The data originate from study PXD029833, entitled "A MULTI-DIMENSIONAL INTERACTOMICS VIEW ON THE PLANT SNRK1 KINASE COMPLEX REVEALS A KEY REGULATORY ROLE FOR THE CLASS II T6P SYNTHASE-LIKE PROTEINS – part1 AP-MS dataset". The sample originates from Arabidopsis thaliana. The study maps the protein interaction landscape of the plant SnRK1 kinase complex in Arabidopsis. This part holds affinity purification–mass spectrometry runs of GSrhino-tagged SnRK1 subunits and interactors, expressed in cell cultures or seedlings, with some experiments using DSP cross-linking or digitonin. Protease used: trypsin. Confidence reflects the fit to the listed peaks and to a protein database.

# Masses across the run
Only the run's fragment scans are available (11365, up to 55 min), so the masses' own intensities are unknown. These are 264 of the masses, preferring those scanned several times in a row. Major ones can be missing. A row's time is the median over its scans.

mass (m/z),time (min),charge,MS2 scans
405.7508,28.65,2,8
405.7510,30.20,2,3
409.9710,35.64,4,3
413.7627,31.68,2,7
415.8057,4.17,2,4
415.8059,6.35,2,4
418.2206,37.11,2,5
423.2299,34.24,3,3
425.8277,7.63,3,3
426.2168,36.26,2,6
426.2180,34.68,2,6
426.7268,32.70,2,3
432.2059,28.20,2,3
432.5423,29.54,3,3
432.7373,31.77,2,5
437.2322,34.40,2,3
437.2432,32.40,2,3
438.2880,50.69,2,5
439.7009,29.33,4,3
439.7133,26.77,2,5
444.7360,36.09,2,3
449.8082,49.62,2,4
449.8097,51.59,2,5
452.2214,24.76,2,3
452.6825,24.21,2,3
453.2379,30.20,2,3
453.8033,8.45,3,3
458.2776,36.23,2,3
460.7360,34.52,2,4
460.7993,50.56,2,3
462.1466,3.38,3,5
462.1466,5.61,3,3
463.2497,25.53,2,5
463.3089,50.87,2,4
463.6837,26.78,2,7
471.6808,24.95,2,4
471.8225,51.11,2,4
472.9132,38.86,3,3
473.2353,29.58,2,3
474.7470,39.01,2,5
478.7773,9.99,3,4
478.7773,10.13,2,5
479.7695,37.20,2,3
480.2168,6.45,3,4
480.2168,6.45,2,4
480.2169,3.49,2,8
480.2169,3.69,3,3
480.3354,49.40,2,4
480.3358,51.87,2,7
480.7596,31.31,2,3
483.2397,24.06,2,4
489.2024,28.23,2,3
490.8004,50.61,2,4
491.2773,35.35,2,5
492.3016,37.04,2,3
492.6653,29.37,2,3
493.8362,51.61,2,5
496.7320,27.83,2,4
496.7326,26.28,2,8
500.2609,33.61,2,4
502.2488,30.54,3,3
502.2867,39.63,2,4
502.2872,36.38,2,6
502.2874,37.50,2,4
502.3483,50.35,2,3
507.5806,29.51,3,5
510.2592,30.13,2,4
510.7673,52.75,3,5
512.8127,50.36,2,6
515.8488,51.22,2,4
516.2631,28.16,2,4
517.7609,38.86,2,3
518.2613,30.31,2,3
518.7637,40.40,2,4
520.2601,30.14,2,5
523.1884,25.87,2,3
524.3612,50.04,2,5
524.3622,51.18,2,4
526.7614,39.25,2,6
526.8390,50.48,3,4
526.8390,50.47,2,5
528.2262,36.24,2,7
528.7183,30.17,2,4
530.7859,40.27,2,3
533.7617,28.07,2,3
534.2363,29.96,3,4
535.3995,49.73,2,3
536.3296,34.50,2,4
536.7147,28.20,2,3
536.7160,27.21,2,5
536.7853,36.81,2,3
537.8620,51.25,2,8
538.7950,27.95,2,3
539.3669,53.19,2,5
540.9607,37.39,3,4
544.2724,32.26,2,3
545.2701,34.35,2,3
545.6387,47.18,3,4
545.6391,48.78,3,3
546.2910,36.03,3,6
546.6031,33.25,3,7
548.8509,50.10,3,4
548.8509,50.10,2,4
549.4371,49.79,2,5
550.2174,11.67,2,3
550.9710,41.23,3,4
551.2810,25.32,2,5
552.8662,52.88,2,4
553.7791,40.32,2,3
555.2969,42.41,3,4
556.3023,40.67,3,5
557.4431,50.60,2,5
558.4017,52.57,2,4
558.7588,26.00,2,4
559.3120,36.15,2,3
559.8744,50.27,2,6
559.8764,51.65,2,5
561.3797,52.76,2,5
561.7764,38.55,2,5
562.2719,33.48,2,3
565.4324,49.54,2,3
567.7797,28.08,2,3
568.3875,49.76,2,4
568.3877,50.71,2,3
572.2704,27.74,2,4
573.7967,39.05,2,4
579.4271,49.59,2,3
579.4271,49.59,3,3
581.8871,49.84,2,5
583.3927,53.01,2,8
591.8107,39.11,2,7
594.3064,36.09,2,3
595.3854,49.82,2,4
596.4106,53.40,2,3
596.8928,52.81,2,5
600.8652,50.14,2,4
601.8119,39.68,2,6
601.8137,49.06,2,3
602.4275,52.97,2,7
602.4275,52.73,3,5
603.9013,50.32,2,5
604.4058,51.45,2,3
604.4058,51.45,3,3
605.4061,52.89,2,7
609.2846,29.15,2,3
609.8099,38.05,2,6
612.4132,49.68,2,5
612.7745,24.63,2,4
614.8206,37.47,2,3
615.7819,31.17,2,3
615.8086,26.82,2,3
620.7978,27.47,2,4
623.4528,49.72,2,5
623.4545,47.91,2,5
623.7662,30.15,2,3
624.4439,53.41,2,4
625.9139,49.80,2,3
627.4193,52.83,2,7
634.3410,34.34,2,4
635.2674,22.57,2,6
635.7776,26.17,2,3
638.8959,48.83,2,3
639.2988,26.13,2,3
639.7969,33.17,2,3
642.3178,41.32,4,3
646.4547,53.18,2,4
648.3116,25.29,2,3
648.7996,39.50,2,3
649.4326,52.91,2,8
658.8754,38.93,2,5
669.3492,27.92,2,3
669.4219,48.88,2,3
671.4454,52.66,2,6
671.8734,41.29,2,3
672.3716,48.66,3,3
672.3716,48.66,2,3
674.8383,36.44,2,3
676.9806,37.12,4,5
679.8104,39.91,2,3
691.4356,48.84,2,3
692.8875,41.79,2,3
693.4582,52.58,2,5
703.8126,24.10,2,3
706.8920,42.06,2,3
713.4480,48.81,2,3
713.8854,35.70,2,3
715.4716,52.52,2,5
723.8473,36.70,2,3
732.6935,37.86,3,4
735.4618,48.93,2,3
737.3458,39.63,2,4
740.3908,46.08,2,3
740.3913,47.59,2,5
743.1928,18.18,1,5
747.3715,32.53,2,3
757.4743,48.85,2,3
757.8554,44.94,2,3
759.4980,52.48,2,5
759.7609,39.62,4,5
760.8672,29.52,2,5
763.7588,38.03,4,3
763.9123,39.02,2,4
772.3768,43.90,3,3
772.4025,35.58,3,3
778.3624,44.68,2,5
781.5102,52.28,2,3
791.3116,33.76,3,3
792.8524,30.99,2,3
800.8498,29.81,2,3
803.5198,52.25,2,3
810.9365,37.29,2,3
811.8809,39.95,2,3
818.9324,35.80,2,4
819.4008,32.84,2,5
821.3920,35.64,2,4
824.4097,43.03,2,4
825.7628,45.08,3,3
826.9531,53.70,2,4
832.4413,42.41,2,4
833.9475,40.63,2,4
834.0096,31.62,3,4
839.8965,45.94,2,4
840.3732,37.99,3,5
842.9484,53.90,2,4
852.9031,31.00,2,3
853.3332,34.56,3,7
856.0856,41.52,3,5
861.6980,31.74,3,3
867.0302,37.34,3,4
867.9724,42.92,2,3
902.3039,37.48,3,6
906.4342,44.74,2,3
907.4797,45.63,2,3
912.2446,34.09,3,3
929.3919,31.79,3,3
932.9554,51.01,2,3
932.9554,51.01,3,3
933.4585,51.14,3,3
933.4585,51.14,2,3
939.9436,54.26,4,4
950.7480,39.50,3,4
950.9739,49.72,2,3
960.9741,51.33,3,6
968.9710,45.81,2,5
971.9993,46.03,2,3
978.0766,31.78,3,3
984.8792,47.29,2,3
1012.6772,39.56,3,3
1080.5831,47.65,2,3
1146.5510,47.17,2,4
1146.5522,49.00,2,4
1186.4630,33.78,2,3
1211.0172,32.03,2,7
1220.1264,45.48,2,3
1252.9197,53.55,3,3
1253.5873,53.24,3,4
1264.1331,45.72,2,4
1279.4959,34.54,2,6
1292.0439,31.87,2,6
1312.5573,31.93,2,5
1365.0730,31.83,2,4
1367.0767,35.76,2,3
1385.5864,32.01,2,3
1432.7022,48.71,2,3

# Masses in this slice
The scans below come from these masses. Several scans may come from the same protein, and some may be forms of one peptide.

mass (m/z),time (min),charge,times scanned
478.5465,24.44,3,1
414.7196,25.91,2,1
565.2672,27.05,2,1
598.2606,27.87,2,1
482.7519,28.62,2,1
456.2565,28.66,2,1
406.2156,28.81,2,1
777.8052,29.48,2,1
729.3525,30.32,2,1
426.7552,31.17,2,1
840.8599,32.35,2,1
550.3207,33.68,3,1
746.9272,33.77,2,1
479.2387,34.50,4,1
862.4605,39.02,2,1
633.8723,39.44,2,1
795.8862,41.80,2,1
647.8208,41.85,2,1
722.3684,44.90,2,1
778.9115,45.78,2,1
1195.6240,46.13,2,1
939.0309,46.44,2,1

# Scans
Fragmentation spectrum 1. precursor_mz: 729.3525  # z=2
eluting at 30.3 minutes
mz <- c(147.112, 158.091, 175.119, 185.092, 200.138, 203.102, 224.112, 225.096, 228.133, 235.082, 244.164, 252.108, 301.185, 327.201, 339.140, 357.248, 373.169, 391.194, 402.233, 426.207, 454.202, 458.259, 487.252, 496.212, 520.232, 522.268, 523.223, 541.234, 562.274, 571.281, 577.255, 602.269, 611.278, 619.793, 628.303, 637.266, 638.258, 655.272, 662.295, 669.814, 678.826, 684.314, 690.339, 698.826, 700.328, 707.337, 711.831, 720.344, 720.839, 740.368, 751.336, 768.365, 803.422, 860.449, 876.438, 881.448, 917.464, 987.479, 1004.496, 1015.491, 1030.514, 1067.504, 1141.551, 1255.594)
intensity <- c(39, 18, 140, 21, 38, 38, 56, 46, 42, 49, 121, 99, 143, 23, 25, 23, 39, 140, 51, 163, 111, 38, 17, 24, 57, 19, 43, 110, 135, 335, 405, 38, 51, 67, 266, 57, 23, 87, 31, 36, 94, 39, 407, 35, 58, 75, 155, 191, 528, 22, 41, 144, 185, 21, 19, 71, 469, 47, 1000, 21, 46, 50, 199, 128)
Proposed peptide: TTNHSNIIGESER (confidence 0.99)
Source protein: a variant or close relative of Calcium-binding site protein (At2g41730, O22947)
Assigned peaks:
m/z 1004.50: y9
m/z 720.84: parent-NH3²⁺
m/z 917.46: y8
m/z 690.34: y6
m/z 577.26: y5
m/z 571.28: y10²⁺
m/z 628.30: y11²⁺
m/z 1141.55: y10
m/z 720.34: parent-H2O²⁺
m/z 803.42: y7
m/z 426.21: a4
m/z 768.37: b7
m/z 175.12: y1
m/z 391.19: y3
m/z 562.27: y10-H2O²⁺
m/z 1255.59: y11
m/z 454.20: b4
m/z 541.23: b5
m/z 252.11: internal-NH
m/z 678.83: y12²⁺
m/z 655.27: b6
m/z 881.45: b8
m/z 619.79: y11-NH3²⁺
m/z 637.27: b6-H2O
m/z 520.23: y4
m/z 224.11: internal-NH-CO
m/z 1067.50: b10
m/z 987.48: y9-NH3
m/z 225.10: internal-HS
m/z 523.22: b5-H2O
m/z 228.13: internal-NI
m/z 751.34: b7-NH3
m/z 200.14: internal-NI-CO
m/z 203.10: b2
m/z 669.81: y12-H2O²⁺
m/z 339.14: internal-NHS
m/z 638.26: b6-NH3
m/z 740.37: a7
m/z 185.09: b2-H2O
m/z 158.09: y1-NH3

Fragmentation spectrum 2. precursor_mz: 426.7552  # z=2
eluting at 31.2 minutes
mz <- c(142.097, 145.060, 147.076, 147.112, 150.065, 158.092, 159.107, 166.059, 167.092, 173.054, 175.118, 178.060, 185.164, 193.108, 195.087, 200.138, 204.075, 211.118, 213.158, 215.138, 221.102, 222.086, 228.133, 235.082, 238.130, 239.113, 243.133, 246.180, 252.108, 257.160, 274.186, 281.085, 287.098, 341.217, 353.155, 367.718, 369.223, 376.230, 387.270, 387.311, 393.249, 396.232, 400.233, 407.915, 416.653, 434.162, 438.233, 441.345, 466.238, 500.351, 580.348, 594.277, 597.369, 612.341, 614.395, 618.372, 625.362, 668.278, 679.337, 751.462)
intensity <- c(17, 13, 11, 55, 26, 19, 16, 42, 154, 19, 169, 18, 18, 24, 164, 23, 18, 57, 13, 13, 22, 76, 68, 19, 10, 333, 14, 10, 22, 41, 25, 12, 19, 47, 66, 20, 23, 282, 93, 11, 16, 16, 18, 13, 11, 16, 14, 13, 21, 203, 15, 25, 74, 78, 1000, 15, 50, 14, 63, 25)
Proposed peptide: THNLIVR (confidence 0.99)
Source protein: 26S proteasome non-ATPase regulatory subunit 3 homolog A (RPN3A, Q9LNU4) (or a close relative)
Assigned peaks:
m/z 614.40: y5
m/z 239.11: b2
m/z 376.23: y6²⁺
m/z 500.35: y4
m/z 175.12: y1
m/z 387.27: y3
m/z 597.37: y5-NH3
m/z 228.13: internal-NL
m/z 353.16: b3
m/z 211.12: a2
m/z 341.22: internal-NLI
m/z 257.16: y2-NH3
m/z 274.19: y2
m/z 200.14: internal-NL-CO
m/z 221.10: b2-H2O
m/z 252.11: internal-HN
m/z 466.24: b4
m/z 367.72: y6-NH3²⁺
m/z 158.09: y1-NH3
m/z 185.16: internal-IV-CO
m/z 213.16: internal-IV

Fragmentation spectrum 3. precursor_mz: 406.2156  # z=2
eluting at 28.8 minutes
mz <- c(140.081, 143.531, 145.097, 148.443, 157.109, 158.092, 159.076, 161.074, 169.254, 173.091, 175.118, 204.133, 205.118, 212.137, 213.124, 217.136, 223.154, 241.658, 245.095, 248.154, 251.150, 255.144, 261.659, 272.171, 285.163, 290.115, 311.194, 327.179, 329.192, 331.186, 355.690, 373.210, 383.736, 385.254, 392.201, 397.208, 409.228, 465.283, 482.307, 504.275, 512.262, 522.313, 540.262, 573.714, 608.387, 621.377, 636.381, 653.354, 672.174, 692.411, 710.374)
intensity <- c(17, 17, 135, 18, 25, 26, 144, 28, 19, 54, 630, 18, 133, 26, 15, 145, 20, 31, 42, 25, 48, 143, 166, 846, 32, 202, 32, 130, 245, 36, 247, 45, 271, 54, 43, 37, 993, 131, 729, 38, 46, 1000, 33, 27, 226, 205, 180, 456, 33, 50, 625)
Proposed peptide: TGMIHPR (confidence 0.99)
Source protein: Calcium-binding site protein (At2g41730, O22947)
Assigned peaks:
m/z 522.31: y4
m/z 409.23: y3
m/z 272.17: y2
m/z 175.12: y1
m/z 710.37: y6
m/z 653.35: y5
m/z 355.69: y6²⁺
m/z 290.12: b3
m/z 261.66: y4²⁺
m/z 159.08: b2
m/z 255.14: y2-NH3
m/z 327.18: y5²⁺
m/z 251.15: internal-IH
m/z 512.26: a5
m/z 392.20: y3-NH3
m/z 397.21: parent-H2O²⁺
m/z 540.26: b5
m/z 158.09: y1-NH3
m/z 157.11: y1-H2O
m/z 223.15: internal-IH-CO
Probably co-isolated: TARPPLR, 2+, precursor 405.75. Ions: b2 173.09, b3 329.19, y3 385.25, y4 482.31, b6 636.38

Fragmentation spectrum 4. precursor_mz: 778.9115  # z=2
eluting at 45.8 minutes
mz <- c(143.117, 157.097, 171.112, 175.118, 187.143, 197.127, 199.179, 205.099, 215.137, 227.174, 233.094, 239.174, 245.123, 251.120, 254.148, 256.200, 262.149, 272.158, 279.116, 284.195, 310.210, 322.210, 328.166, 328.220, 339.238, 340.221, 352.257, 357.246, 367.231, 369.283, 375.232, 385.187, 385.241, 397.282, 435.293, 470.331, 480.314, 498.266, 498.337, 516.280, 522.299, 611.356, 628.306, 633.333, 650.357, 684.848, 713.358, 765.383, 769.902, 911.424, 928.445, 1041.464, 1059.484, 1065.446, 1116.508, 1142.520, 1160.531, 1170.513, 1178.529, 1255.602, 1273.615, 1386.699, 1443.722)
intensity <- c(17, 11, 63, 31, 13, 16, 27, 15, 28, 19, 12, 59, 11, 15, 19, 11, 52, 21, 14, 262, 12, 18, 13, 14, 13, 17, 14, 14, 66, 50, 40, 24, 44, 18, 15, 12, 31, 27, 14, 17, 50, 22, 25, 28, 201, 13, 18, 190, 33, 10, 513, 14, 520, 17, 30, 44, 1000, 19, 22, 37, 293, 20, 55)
Proposed peptide: LGLLTMYDQFLSR (confidence 0.99)
Source protein: Cleavage and polyadenylation specificity factor subunit 2 (CPSF100, Q9LKF9)
Assigned peaks:
m/z 1160.53: y9
m/z 1059.48: y8
m/z 928.45: y7
m/z 1273.62: y10
m/z 284.20: b3
m/z 650.36: y5
m/z 765.38: y6
m/z 171.11: b2
m/z 1443.72: y12
m/z 262.15: y2
m/z 522.30: y4
m/z 369.28: a4
m/z 1142.52: y9-H2O
m/z 385.24: internal-GLLT
m/z 375.23: y3
m/z 1255.60: y10-H2O
m/z 769.90: parent-H2O²⁺
m/z 480.31: b5-H2O
m/z 175.12: y1
m/z 215.14: internal-LT
m/z 633.33: y5-NH3
m/z 199.18: internal-LL-CO
m/z 628.31: y10-H2O²⁺
m/z 611.36: b6-H2O
m/z 1386.70: y11
m/z 227.17: internal-LL
m/z 713.36: y12-H2O²⁺
m/z 397.28: b4
m/z 143.12: a2
m/z 197.13: internal-LT-H2O
m/z 205.10: internal-TM-CO
m/z 328.22: internal-LLT
m/z 187.14: internal-LT-CO
m/z 684.85: y11-H2O²⁺
m/z 310.21: internal-LLT-H2O
m/z 233.09: internal-TM
m/z 256.20: a3
m/z 245.12: y2-NH3
m/z 911.42: y7-NH3

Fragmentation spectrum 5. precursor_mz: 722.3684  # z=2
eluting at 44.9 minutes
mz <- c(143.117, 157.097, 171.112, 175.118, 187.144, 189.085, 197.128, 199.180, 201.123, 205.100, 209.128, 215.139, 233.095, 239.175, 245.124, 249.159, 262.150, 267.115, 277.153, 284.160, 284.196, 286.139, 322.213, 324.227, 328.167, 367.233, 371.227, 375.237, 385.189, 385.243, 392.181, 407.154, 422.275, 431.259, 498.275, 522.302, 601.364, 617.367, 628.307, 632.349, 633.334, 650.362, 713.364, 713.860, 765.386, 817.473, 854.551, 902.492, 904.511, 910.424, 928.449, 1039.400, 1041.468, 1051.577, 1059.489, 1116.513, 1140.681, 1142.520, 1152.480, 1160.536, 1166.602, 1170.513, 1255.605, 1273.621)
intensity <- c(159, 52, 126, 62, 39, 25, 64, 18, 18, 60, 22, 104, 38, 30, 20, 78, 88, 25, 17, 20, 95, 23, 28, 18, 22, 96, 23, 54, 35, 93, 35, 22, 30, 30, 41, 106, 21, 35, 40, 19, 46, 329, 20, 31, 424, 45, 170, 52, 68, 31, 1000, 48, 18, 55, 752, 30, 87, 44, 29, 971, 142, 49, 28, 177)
Against scan 4, this peptide measures about 113.09 Da lighter. Shared peaks include that scan's y3, y4, y5, y6, y7, y8, y9 and y10. Moved by the same mass: that scan's b3 to 171.11 (b2 here), b4 to 284.20 (b3 here).
Proposed peptide: GLLTMYDQFLSR (confidence 0.99)
Source protein: Cleavage and polyadenylation specificity factor subunit 2 (CPSF100, Q9LKF9)
Assigned peaks:
m/z 928.45: y7
m/z 1160.54: y9
m/z 1059.49: y8
m/z 765.39: y6
m/z 650.36: y5
m/z 1273.62: y10
m/z 143.12: a2
m/z 171.11: b2
m/z 522.30: y4
m/z 215.14: internal-LT
m/z 367.23: b4-H2O
m/z 284.20: b3
m/z 385.24: b4
m/z 262.15: y2
m/z 197.13: internal-LT-H2O
m/z 175.12: y1
m/z 205.10: internal-TM-CO
m/z 375.24: y3
m/z 633.33: y5-NH3
m/z 1142.52: y9-H2O
m/z 498.28: b5-H2O
m/z 628.31: y10-H2O²⁺
m/z 187.14: internal-LT-CO
m/z 233.10: internal-TM
m/z 713.86: parent-H2O²⁺ iso1
m/z 1255.61: y10-H2O
m/z 407.15: internal-YDQ
m/z 245.12: y2-NH3
m/z 713.36: parent-H2O²⁺
m/z 632.35: y5-H2O
m/z 201.12: internal-LS

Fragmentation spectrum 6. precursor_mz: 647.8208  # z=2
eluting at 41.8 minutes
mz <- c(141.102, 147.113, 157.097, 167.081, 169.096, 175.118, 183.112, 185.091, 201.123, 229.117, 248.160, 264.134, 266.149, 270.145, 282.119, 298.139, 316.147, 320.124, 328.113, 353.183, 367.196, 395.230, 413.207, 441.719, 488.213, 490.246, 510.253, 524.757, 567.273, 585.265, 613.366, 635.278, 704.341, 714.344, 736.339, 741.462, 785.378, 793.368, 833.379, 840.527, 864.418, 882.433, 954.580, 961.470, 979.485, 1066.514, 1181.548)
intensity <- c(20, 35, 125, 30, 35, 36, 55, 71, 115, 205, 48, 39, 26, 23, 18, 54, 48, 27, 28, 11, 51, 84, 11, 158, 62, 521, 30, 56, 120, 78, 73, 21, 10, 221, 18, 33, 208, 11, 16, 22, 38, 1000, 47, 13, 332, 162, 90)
Proposed peptide: LDSPPAFGDFTK (confidence 0.99)
Source protein: Calcium-binding site protein (At2g41730, O22947)
Assigned peaks:
m/z 882.43: y8
m/z 490.25: y9²⁺
m/z 979.49: y9
m/z 714.34: y6
m/z 785.38: b8
m/z 229.12: b2
m/z 1066.51: y10
m/z 441.72: y8²⁺
m/z 157.10: internal-SP-CO
m/z 567.27: y5
m/z 201.12: a2
m/z 1181.55: y11
m/z 395.23: y3
m/z 585.27: internal-PPAFGD
m/z 185.09: internal-SP
m/z 488.21: internal-PAFGD
m/z 524.76: y10-H2O²⁺
m/z 298.14: b3-H2O
m/z 248.16: y2
m/z 316.15: b3
m/z 864.42: y8-H2O
m/z 169.10: internal-PA
m/z 147.11: y1
m/z 510.25: b5
m/z 167.08: internal-SP-H2O
m/z 320.12: internal-FGD
m/z 266.15: internal-PPA
m/z 635.28: internal-PAFGDF
m/z 141.10: internal-PA-CO
m/z 961.47: y9-H2O
m/z 353.18: internal-SPPA
m/z 413.21: b4

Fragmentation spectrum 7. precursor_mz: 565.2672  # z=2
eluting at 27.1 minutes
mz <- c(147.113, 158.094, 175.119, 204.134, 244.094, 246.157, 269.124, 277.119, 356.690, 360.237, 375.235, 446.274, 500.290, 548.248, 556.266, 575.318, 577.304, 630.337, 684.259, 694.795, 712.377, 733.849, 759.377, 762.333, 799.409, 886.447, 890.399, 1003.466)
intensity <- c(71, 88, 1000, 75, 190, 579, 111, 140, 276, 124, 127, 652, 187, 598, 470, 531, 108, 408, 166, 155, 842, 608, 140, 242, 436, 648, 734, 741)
Proposed peptide: GGESSHEASLR (confidence 0.99)
Source protein: Uncharacterized protein AT4g24200 (T22A6.30, Q9STX4)
Assigned peaks:
m/z 175.12: y1
m/z 712.38: y6
m/z 446.27: y4
m/z 886.45: y8
m/z 575.32: y5
m/z 556.27: parent-H2O²⁺
m/z 799.41: y7
m/z 356.69: y6²⁺
m/z 244.09: b3
m/z 684.26: b7
m/z 375.24: y3
m/z 158.09: y1-NH3

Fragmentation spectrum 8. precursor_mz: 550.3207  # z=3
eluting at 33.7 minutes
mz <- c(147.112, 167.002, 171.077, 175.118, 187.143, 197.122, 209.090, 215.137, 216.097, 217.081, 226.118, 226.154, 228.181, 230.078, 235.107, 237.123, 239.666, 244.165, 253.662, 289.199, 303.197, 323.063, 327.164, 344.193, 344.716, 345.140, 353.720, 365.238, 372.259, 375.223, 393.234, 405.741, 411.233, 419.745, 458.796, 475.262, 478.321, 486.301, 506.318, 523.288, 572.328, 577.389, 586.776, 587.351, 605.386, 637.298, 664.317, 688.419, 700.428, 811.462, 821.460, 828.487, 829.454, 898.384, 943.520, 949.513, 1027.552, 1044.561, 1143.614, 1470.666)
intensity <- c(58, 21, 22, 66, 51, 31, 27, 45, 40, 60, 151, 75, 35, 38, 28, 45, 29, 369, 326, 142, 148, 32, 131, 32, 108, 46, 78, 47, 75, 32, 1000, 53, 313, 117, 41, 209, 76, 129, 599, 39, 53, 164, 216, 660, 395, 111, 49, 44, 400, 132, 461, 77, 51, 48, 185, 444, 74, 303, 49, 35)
Proposed peptide: RVHLVTDQLTNKPK (confidence 0.99)
Source protein: U1 small nuclear ribonucleoprotein 70 kDa (RNU1, Q42404)
Assigned peaks:
m/z 393.23: b3
m/z 587.35: y5
m/z 506.32: b4
m/z 821.46: b7
m/z 949.51: b8
m/z 700.43: y6
m/z 605.39: b5
m/z 244.17: y2
m/z 253.66: b4²⁺
m/z 411.23: b7²⁺
m/z 1044.56: y9
m/z 475.26: b8²⁺
m/z 943.52: y8
m/z 577.39: a5
m/z 303.20: b5²⁺
m/z 811.46: y7-NH3
m/z 486.30: y4
m/z 344.72: b6-H2O²⁺
m/z 353.72: b6²⁺
m/z 828.49: y7
m/z 478.32: a4
m/z 226.15: y2-H2O
m/z 372.26: y3
m/z 217.08: internal-TD
m/z 147.11: y1
m/z 405.74: y7-H2O²⁺
m/z 187.14: internal-LT-CO
m/z 365.24: a3
m/z 345.14: internal-TDQ
m/z 215.14: internal-LT
m/z 688.42: b6-H2O
m/z 216.10: internal-TN
m/z 523.29: b9-NH3²⁺
m/z 228.18: a2
m/z 375.22: b3-H2O
m/z 344.19: internal-TNK
m/z 197.12: b3²⁺

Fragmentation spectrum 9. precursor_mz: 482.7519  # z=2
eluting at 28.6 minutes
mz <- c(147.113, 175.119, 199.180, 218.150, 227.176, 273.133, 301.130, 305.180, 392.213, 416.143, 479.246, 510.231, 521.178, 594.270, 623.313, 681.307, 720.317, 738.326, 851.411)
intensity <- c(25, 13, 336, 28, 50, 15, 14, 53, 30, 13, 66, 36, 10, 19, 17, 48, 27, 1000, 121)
Proposed peptide: LIGSDSSSAK (confidence 0.99)
Source protein: Calcium-binding site protein (At2g41730, O22947)
Assigned peaks:
m/z 738.33: y8
m/z 199.18: a2
m/z 851.41: y9
m/z 479.25: y5
m/z 305.18: y3
m/z 227.18: b2
m/z 681.31: y7
m/z 392.21: y4
m/z 218.15: y2
m/z 720.32: y8-H2O
m/z 147.11: y1
m/z 594.27: y6

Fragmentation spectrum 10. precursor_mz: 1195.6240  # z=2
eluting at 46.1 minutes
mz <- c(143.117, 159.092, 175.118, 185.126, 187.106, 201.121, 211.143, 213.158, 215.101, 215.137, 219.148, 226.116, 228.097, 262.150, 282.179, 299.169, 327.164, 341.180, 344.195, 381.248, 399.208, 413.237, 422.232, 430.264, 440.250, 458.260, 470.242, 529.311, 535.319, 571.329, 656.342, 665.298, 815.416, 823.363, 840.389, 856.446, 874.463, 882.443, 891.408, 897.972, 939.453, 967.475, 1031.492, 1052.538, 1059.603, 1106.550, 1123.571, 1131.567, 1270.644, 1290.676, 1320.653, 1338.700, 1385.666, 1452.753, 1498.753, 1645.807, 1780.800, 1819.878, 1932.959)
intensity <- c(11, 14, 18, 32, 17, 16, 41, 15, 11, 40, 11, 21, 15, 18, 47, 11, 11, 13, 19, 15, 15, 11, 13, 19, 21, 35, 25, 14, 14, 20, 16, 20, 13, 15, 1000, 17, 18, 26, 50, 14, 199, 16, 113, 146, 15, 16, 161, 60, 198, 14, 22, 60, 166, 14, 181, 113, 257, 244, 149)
Proposed peptide: LTGSVLSSFLDFALVPGSEAHSR (confidence 0.99)
Source protein: 26S proteasome non-ATPase regulatory subunit 3 homolog A (RPN3A, Q9LNU4)
Assigned peaks:
m/z 840.39: y8
m/z 1819.88: y17
m/z 939.45: y9
m/z 1270.64: y12
m/z 1498.75: y14
m/z 1385.67: y13
m/z 1123.57: y11
m/z 1932.96: y18
m/z 1052.54: y10
m/z 1645.81: y15
m/z 215.14: b2
m/z 458.26: b5
m/z 185.13: internal-AL
m/z 470.24: y4
m/z 440.25: b5-H2O
m/z 430.26: a5
m/z 874.46: b9-H2O
m/z 175.12: y1
m/z 262.15: y2
m/z 187.11: internal-SV
m/z 1106.55: y11-NH3
m/z 201.12: internal-LS
m/z 399.21: y3
m/z 213.16: internal-VL
m/z 823.36: y8-NH3
m/z 381.25: internal-ALVP
m/z 341.18: b4-H2O

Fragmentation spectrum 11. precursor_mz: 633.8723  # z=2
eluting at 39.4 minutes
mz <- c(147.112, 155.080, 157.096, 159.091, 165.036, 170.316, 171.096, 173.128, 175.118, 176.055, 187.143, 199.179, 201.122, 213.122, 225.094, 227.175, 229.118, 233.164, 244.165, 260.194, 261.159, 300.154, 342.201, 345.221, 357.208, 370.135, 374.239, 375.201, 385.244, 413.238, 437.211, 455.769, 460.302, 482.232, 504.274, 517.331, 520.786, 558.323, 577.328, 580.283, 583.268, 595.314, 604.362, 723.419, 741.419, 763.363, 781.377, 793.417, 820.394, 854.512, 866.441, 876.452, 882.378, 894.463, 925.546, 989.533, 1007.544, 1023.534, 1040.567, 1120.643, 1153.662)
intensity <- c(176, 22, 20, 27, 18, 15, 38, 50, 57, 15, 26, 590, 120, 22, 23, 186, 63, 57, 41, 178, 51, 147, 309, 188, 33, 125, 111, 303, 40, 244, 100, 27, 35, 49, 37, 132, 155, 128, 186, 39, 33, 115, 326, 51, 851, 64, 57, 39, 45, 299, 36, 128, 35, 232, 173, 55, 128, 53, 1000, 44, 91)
Proposed peptide: IIDAIHSGSLLK (confidence 0.99)
Source protein: Phosphoenolpyruvate carboxykinase (ATP) 1 (PCK1, Q9T074)
Assigned peaks:
m/z 1040.57: y10
m/z 741.42: y7
m/z 199.18: a2
m/z 604.36: y6
m/z 342.20: b3
m/z 854.51: y8
m/z 413.24: b4
m/z 894.46: b9
m/z 227.18: b2
m/z 577.33: y11²⁺
m/z 260.19: y2
m/z 147.11: y1
m/z 925.55: y9
m/z 520.79: y10²⁺
m/z 300.15: internal-IDA
m/z 517.33: y5
m/z 1007.54: b10
m/z 876.45: b9-H2O
m/z 201.12: internal-SL
m/z 437.21: internal-DAIH
m/z 1153.66: y11
m/z 229.12: internal-ID
m/z 989.53: b10-H2O
m/z 1023.53: y10-NH3
m/z 723.42: y7-H2O
m/z 173.13: internal-SL-CO
m/z 1120.64: b11
m/z 385.24: a4
m/z 504.27: b10²⁺

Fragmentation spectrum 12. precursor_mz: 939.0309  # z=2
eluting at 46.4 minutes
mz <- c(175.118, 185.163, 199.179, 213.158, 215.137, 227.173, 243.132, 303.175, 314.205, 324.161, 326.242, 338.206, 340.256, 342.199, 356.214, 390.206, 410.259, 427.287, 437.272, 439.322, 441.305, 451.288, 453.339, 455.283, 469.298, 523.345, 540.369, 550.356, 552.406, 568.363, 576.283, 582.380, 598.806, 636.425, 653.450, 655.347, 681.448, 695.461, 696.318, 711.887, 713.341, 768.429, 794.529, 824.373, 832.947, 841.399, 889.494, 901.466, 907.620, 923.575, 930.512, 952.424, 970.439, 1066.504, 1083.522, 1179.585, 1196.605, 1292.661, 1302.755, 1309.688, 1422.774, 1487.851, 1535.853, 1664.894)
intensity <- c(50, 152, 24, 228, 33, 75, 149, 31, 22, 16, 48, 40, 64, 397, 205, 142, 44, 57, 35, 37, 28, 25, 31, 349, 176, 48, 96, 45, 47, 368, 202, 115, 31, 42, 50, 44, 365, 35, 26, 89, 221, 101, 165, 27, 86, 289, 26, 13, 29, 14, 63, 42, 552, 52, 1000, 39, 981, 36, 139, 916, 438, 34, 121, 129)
Proposed peptide: VLELLLILEQHWSQR (confidence 0.90)
Source protein: Cleavage and polyadenylation specificity factor subunit 2 (CPSF100, Q9LKF9)
Assigned peaks:
m/z 1083.52: y8
m/z 1196.61: y9
m/z 1309.69: y10
m/z 970.44: y7
m/z 1422.77: y11
m/z 342.20: b3
m/z 568.36: b5
m/z 681.45: b6
m/z 455.28: b4
m/z 841.40: y6
m/z 213.16: b2
m/z 713.34: y5
m/z 356.21: internal-LEL
m/z 576.28: y4
m/z 469.30: internal-LELL
m/z 794.53: b7
m/z 185.16: a2
m/z 243.13: internal-LE
m/z 390.21: y3
m/z 1664.89: y13
m/z 1535.85: y12
m/z 768.43: y12²⁺
m/z 540.37: a5
m/z 711.89: y11²⁺
m/z 832.95: y13²⁺
m/z 227.17: internal-LL
m/z 340.26: internal-LLL
m/z 930.51: parent-NH3²⁺
m/z 427.29: a4
m/z 1066.50: y8-NH3
m/z 653.45: a6
m/z 175.12: y1
m/z 550.36: b5-H2O
m/z 655.35: y10²⁺
m/z 952.42: y7-H2O
m/z 338.21: internal-LEL-H2O
m/z 1179.59: y9-NH3
m/z 1292.66: y10-NH3
m/z 437.27: b4-H2O
m/z 1487.85: b12
m/z 215.14: internal-LE-CO
m/z 303.18: y2
m/z 598.81: y9²⁺
m/z 453.34: internal-LLLI
m/z 907.62: b8
m/z 824.37: y6-NH3
m/z 696.32: y5-NH3
m/z 889.49: y14²⁺
m/z 199.18: internal-LL-CO
m/z 314.21: a3

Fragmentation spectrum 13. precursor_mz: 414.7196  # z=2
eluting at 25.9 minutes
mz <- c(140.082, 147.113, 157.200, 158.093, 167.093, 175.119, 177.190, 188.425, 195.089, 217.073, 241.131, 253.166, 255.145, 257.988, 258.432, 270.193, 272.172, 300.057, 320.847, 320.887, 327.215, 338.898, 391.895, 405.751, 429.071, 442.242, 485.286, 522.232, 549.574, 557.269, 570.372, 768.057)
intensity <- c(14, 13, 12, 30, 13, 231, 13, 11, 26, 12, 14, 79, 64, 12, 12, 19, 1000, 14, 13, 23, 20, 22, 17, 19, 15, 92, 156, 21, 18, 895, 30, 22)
Proposed peptide: LRGDDPR (confidence 0.98)
Source protein: Protein transport protein SEC24 A (SEC24A, Q9SFU0)
Assigned peaks:
m/z 272.17: y2
m/z 557.27: b5
m/z 175.12: y1
m/z 442.24: b4
m/z 253.17: b2-NH3
m/z 255.15: y2-NH3
m/z 158.09: y1-NH3
m/z 327.22: b3
m/z 270.19: b2

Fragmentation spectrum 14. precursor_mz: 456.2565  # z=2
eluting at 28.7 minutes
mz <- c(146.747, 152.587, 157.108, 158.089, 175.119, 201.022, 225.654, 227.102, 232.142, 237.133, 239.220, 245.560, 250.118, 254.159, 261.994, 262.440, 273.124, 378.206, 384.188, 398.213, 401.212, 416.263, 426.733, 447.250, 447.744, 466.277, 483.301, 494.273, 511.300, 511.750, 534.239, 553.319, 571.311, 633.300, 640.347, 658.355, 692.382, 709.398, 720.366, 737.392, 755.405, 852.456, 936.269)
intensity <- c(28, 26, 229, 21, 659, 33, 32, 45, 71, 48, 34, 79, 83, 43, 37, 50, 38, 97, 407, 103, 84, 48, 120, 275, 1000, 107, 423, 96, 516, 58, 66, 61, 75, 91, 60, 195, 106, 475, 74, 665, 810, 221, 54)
Proposed peptide: RKEPEPR (confidence 0.35) / RKPEEPR (confidence 0.15)
The peaks leave doubt about the order of one residue pair.
Source protein: Uncharacterized protein AT4g24200 (T22A6.30, Q9STX4), if the peptide is right
Assigned peaks (best match):
m/z 447.74: parent-NH3²⁺
m/z 755.41: y6
m/z 737.39: b6
m/z 175.12: y1
m/z 511.30: b4
m/z 709.40: a6
m/z 483.30: a4
m/z 384.19: y3-NH3
m/z 447.25: parent-H2O²⁺
m/z 157.11: y1-H2O
m/z 378.21: y6²⁺
m/z 494.27: b4-NH3
m/z 401.21: y3
m/z 720.37: b6-NH3
m/z 640.35: b5
m/z 227.10: internal-EP
m/z 254.16: y2-H2O

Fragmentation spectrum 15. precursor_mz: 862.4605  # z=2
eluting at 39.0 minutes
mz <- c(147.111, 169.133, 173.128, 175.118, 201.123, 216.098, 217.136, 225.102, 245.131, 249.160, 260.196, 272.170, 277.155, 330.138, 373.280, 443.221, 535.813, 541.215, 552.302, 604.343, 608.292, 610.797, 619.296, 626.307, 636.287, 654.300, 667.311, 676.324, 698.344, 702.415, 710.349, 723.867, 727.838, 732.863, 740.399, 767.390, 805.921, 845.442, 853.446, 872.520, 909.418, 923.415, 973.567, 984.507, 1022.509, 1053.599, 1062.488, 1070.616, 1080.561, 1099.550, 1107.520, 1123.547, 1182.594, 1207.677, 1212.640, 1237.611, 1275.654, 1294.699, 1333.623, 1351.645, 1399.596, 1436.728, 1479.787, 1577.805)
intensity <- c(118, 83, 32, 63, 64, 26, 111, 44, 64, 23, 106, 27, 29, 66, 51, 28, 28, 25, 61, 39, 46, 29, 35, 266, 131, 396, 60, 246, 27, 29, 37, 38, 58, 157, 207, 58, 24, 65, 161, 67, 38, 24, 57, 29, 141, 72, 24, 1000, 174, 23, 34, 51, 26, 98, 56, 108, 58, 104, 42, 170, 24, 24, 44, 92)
Proposed peptide: LMGQSHPTGLTNNLLK (confidence 0.99)
Source protein: U1 small nuclear ribonucleoprotein 70 kDa (RNU1, Q42404)
Assigned peaks:
m/z 1070.62: y10
m/z 654.30: b6
m/z 626.31: a6
m/z 676.32: b13²⁺
m/z 740.40: y14²⁺
m/z 1351.65: b13
m/z 853.45: parent-H2O²⁺
m/z 732.86: b14²⁺
m/z 1022.51: b10
m/z 636.29: b6-H2O
m/z 147.11: y1
m/z 217.14: a2
m/z 1237.61: b12
m/z 260.20: y2
m/z 1294.70: y12
m/z 1207.68: y11
m/z 1577.81: b15
m/z 1053.60: y10-NH3
m/z 872.52: y8
m/z 330.14: internal-TNN
m/z 245.13: b2
m/z 667.31: b13-H2O²⁺
m/z 973.57: y9
m/z 1123.55: b11
m/z 373.28: y3
m/z 1479.79: y14
m/z 1333.62: b13-H2O
m/z 604.34: y11²⁺
m/z 723.87: b14-H2O²⁺
m/z 909.42: b9
m/z 619.30: b12²⁺
m/z 702.42: y6
m/z 610.80: b12-NH3²⁺
m/z 535.81: y10²⁺
m/z 443.22: internal-LTNN
m/z 216.10: internal-QS
m/z 805.92: y15²⁺

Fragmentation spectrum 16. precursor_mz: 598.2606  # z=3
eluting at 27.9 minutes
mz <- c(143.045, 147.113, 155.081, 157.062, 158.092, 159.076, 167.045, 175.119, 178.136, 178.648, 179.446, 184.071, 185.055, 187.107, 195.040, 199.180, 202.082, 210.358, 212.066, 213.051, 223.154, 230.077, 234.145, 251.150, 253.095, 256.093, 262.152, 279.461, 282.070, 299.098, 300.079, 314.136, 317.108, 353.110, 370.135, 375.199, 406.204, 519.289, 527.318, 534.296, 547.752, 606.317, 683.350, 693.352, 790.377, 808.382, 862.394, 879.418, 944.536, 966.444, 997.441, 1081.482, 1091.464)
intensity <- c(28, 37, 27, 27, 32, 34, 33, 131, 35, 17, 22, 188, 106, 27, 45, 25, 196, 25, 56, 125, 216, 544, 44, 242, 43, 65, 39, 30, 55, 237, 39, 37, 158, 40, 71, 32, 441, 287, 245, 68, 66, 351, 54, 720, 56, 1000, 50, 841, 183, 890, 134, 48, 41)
Proposed peptide: no reliable match
A peptide near this m/z would explain some peaks: NDSADSSIGSSR, 2+, precursor 598.26. Ions: y1 175.12, b2 230.08, y2 262.15, b3 317.11, y4 406.20, y5 519.29, y6 606.32, y7 693.35, y8 808.38, y9 879.42, y10 966.44, y11 1081.48

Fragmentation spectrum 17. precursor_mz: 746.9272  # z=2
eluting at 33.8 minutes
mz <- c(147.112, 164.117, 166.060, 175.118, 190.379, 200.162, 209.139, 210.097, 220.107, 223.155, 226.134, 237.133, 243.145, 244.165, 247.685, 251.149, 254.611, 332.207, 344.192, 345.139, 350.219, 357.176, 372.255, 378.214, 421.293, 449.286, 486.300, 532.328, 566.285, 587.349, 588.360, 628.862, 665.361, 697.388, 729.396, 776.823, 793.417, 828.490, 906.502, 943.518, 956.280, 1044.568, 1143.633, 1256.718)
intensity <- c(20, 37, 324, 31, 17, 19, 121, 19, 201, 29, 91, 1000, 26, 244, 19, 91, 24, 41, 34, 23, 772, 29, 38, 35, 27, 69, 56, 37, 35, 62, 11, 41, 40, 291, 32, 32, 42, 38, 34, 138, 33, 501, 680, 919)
Compared with scan 8, this peptide measures about 156.10 Da lighter. Shared peaks include scan 8's y1, y2, y3, y4, y5, y7, y8 and y9. Shifted by that mass: that scan's b3 to 237.13 (b2 here), b4 to 350.22 (b3 here), b5 to 449.29 (b4 here), b7 to 665.36 (b6 here), b8 to 793.42 (b7 here).
Proposed peptide: VHLVTDQLTNKPK (confidence 0.99)
Source protein: U1 small nuclear ribonucleoprotein 70 kDa (RNU1, Q42404)
Assigned peaks:
m/z 237.13: b2
m/z 1256.72: y11
m/z 350.22: b3
m/z 1143.63: y10
m/z 1044.57: y9
m/z 697.39: y12²⁺
m/z 244.17: y2
m/z 943.52: y8
m/z 209.14: a2
m/z 251.15: internal-HL
m/z 449.29: b4
m/z 587.35: y5
m/z 486.30: y4
m/z 793.42: b7
m/z 332.21: b3-H2O
m/z 628.86: y11²⁺
m/z 665.36: b6
m/z 828.49: y7
m/z 372.26: y3
m/z 532.33: b5-H2O
m/z 344.19: internal-TNK
m/z 906.50: b8
m/z 223.16: internal-HL-CO
m/z 357.18: internal-DQL
m/z 421.29: a4
m/z 243.15: internal-NK
m/z 345.14: internal-TDQ
m/z 147.11: y1

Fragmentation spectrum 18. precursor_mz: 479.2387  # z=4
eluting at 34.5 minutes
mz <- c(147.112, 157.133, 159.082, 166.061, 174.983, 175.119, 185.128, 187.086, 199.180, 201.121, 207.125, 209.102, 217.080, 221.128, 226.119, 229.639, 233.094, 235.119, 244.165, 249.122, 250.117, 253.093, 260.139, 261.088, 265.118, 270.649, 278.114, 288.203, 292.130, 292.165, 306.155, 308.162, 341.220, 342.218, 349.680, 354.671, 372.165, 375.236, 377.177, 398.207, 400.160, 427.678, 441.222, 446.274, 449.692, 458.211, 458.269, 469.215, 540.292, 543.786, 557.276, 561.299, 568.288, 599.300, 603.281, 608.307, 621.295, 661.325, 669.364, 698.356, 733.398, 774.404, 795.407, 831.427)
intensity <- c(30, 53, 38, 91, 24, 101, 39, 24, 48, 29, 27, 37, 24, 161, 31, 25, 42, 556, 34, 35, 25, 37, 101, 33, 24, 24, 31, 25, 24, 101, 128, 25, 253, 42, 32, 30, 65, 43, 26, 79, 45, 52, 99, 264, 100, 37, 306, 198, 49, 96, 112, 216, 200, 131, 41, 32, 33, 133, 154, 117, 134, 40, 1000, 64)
Proposed peptide: PHAYVMEYKPHDASLR (confidence 0.99)
Source protein: Eukaryotic translation initiation factor NCBP (NCBP, Q9FK59)
Assigned peaks:
m/z 795.41: y7
m/z 235.12: b2
m/z 446.27: y4
m/z 561.30: y5
m/z 568.29: b5
m/z 469.22: b4
m/z 599.30: y10-H2O²⁺
m/z 306.16: b3
m/z 698.36: y6
m/z 175.12: y1
m/z 292.17: internal-YK
m/z 441.22: a4
m/z 543.79: y9²⁺
m/z 398.21: y7²⁺
m/z 372.17: internal-HAY
m/z 540.29: a5
m/z 375.24: y3
m/z 233.09: internal-ME-CO
m/z 209.10: internal-HA
m/z 253.09: internal-HD
m/z 621.30: internal-PHDASL
m/z 261.09: internal-ME
m/z 349.68: y6²⁺
m/z 608.31: y10²⁺
m/z 201.12: internal-SL
m/z 207.13: a2
m/z 288.20: y2

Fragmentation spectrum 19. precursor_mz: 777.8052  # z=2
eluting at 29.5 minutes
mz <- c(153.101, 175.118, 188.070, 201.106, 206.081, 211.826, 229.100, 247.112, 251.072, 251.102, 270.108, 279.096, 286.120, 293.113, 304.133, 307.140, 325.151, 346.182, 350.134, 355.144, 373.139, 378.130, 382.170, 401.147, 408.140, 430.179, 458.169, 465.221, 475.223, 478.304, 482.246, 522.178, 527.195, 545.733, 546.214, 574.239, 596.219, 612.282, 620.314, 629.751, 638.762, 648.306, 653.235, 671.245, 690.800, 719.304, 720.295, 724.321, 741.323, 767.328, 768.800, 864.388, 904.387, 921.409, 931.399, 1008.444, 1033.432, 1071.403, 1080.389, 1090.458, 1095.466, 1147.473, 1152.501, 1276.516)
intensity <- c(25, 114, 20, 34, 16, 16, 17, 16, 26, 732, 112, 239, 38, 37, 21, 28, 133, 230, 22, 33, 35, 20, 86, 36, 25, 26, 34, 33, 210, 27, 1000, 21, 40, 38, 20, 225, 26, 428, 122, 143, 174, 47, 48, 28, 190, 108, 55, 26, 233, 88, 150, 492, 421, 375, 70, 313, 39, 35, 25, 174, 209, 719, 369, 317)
Proposed peptide: DYEGGEYEHEGGGR (confidence 0.99)
Source protein: U1 small nuclear ribonucleoprotein 70 kDa (RNU1, Q42404)
Assigned peaks:
m/z 251.10: a2
m/z 1147.47: y11
m/z 612.28: y6
m/z 904.39: y8
m/z 1276.52: y12
m/z 279.10: b2
m/z 741.32: y7
m/z 346.18: y4
m/z 574.24: y11²⁺
m/z 475.22: y5
m/z 638.76: y12²⁺
m/z 1090.46: y10
m/z 768.80: parent-H2O²⁺
m/z 629.75: y12-H2O²⁺
m/z 175.12: y1
m/z 720.30: y13²⁺
m/z 653.24: b12-H2O²⁺
m/z 1033.43: y9
m/z 545.73: y10²⁺
m/z 293.11: internal-YE
m/z 596.22: b10-H2O²⁺
m/z 408.14: b3
m/z 1080.39: b9
m/z 350.13: internal-YEG
m/z 522.18: b5

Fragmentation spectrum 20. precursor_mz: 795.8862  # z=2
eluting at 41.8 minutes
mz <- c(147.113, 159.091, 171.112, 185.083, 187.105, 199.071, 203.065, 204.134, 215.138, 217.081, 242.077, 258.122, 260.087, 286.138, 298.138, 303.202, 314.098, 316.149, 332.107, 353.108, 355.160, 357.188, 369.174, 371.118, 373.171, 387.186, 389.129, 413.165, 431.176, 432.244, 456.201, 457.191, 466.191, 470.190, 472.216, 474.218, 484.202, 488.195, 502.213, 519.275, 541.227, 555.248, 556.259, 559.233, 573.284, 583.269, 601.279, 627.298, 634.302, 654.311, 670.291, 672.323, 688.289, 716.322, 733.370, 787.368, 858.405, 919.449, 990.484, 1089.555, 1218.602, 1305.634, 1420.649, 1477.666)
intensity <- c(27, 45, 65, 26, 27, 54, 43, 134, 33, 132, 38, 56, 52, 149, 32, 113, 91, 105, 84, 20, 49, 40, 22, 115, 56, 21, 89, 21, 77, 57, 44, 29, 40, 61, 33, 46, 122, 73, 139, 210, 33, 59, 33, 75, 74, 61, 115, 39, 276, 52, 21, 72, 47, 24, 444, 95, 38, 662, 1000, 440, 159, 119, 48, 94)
Proposed peptide: LGDSEVAWVDSEVGK (confidence 0.99)
Source protein: Cleavage and polyadenylation specificity factor subunit 2 (CPSF100, Q9LKF9)
Assigned peaks:
m/z 990.48: y9
m/z 919.45: y8
m/z 733.37: y7
m/z 1089.56: y10
m/z 634.30: y6
m/z 519.28: y5
m/z 1218.60: y11
m/z 286.14: b3
m/z 502.21: b5
m/z 204.13: y2
m/z 217.08: internal-SE
m/z 484.20: b5-H2O
m/z 1305.63: y12
m/z 601.28: b6
m/z 303.20: y3
m/z 316.15: internal-SEV
m/z 787.37: parent-NH3²⁺
m/z 1477.67: y14
m/z 314.10: internal-DSE-H2O
m/z 389.13: internal-GDSE
m/z 332.11: internal-DSE
m/z 431.18: internal-DSEV
m/z 573.28: a6
m/z 672.32: b7
m/z 171.11: b2
m/z 583.27: b6-H2O
m/z 432.24: y4
m/z 373.17: b4
m/z 258.12: internal-AW
m/z 199.07: internal-SE-H2O
m/z 654.31: b7-H2O
m/z 260.09: internal-GDS
m/z 355.16: b4-H2O
m/z 1420.65: y13
m/z 474.22: a5
m/z 159.09: Imm-W
m/z 203.07: internal-DS
m/z 357.19: internal-VAW
m/z 242.08: internal-GDS-H2O
m/z 858.41: b8
m/z 472.22: internal-AWVD
m/z 298.14: internal-SEV-H2O
m/z 147.11: y1
m/z 187.11: y2-NH3
m/z 387.19: internal-SEVA

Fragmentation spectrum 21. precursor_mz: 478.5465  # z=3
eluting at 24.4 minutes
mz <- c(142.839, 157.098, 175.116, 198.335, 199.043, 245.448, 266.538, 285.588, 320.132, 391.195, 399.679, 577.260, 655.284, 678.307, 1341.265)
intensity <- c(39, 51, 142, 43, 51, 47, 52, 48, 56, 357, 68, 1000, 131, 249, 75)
Proposed peptide: TTNHSNTTGESER (confidence 0.90)
Source protein: Calcium-binding site protein (At2g41730, O22947)
Assigned peaks:
m/z 577.26: y5
m/z 391.20: y3
m/z 678.31: y6
m/z 655.28: b6

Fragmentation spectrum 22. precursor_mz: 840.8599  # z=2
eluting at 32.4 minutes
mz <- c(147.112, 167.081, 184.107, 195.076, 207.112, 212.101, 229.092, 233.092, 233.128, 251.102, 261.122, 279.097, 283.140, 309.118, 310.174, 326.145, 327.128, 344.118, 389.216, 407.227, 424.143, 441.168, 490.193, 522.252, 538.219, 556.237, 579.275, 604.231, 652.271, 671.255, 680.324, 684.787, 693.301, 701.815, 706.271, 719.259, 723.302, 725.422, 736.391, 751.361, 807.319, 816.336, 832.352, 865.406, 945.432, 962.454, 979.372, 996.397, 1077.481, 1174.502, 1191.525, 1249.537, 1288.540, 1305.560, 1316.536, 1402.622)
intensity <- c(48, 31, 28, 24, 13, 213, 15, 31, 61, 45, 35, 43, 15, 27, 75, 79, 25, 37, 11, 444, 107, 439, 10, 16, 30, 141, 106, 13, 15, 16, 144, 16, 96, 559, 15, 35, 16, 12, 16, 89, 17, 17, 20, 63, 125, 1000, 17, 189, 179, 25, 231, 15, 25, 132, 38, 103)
Proposed peptide: YDPNNDPNATGDPYK (confidence 0.99)
Source protein: U1 small nuclear ribonucleoprotein 70 kDa (RNU1, Q42404)
Assigned peaks:
m/z 962.45: y9
m/z 701.82: y13²⁺
m/z 407.23: y3
m/z 441.17: internal-DPNN
m/z 1191.53: y11
m/z 212.10: internal-PN
m/z 1077.48: y10
m/z 680.32: y6
m/z 556.24: internal-PNATGD
m/z 1305.56: y12
m/z 945.43: y9-NH3
m/z 579.28: y5
m/z 1402.62: y13
m/z 693.30: y13-NH3²⁺
m/z 751.36: y7
m/z 326.15: internal-PNN
m/z 310.17: y2
m/z 865.41: y8
m/z 233.13: internal-PY-CO
m/z 147.11: y1
m/z 251.10: a2
m/z 279.10: b2
m/z 344.12: internal-NND
m/z 719.26: b6
m/z 261.12: internal-PY
m/z 184.11: internal-PN-CO
m/z 327.13: internal-DPN
m/z 1288.54: y12-NH3
m/z 1174.50: y11-NH3
m/z 832.35: parent-NH3²⁺
m/z 522.25: y4
m/z 283.14: internal-PNA
m/z 652.27: internal-PNNDPN
m/z 229.09: internal-NN
m/z 604.23: b5
m/z 389.22: y3-H2O
m/z 490.19: b4

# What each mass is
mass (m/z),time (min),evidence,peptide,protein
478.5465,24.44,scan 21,TTNHSNTTGESER,Calcium-binding site protein (O22947)
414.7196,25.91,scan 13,LRGDDPR,SEC24A
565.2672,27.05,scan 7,GGESSHEASLR,T22A6.30
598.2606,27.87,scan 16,no label,-
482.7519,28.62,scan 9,LIGSDSSSAK,Calcium-binding site protein (O22947)
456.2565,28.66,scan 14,RKEPEPR (only a guess),"T22A6.30, if the peptide is right"
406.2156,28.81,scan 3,TGMIHPR,Calcium-binding site protein (O22947)
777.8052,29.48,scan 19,DYEGGEYEHEGGGR,RNU1
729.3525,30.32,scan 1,TTNHSNIIGESER,a variant or close relative of Calcium-binding site protein (O22947)
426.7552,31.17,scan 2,THNLIVR,RPN3A (or a close relative)
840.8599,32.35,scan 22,YDPNNDPNATGDPYK,RNU1
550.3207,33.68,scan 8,RVHLVTDQLTNKPK,RNU1
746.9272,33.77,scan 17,VHLVTDQLTNKPK,RNU1
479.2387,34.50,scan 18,PHAYVMEYKPHDASLR,NCBP
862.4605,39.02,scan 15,LMGQSHPTGLTNNLLK,RNU1
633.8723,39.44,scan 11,IIDAIHSGSLLK,PCK1
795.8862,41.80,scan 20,LGDSEVAWVDSEVGK,CPSF100
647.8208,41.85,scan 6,LDSPPAFGDFTK,Calcium-binding site protein (O22947)
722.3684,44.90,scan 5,GLLTMYDQFLSR,CPSF100
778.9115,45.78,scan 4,LGLLTMYDQFLSR,CPSF100
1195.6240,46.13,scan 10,LTGSVLSSFLDFALVPGSEAHSR,RPN3A
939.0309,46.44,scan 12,VLELLLILEQHWSQR,CPSF100

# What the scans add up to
- Scans 1, 3, 6, 9 and 21: 5 peptides of Calcium-binding site protein (At2g41730, O22947) or of its close relatives.
- Scans 2 and 10: 2 peptides of 26S proteasome non-ATPase regulatory subunit 3 homolog A (RPN3A, Q9LNU4). These scans cover residues 61-83 and 344-350 of its 488 residues. 1 of the peptides could also come from a close relative.
- Scans 4, 5, 12 and 20: 4 peptides of Cleavage and polyadenylation specificity factor subunit 2 (CPSF100, Q9LKF9). These scans cover residues 93-105, 243-257 and 625-639 of its 739 residues.
- Scans 8, 15, 17, 19 and 22: 5 peptides of U1 small nuclear ribonucleoprotein 70 kDa (RNU1, Q42404). These scans cover residues 33-48, 124-138, 166-179 and 354-367 of its 427 residues.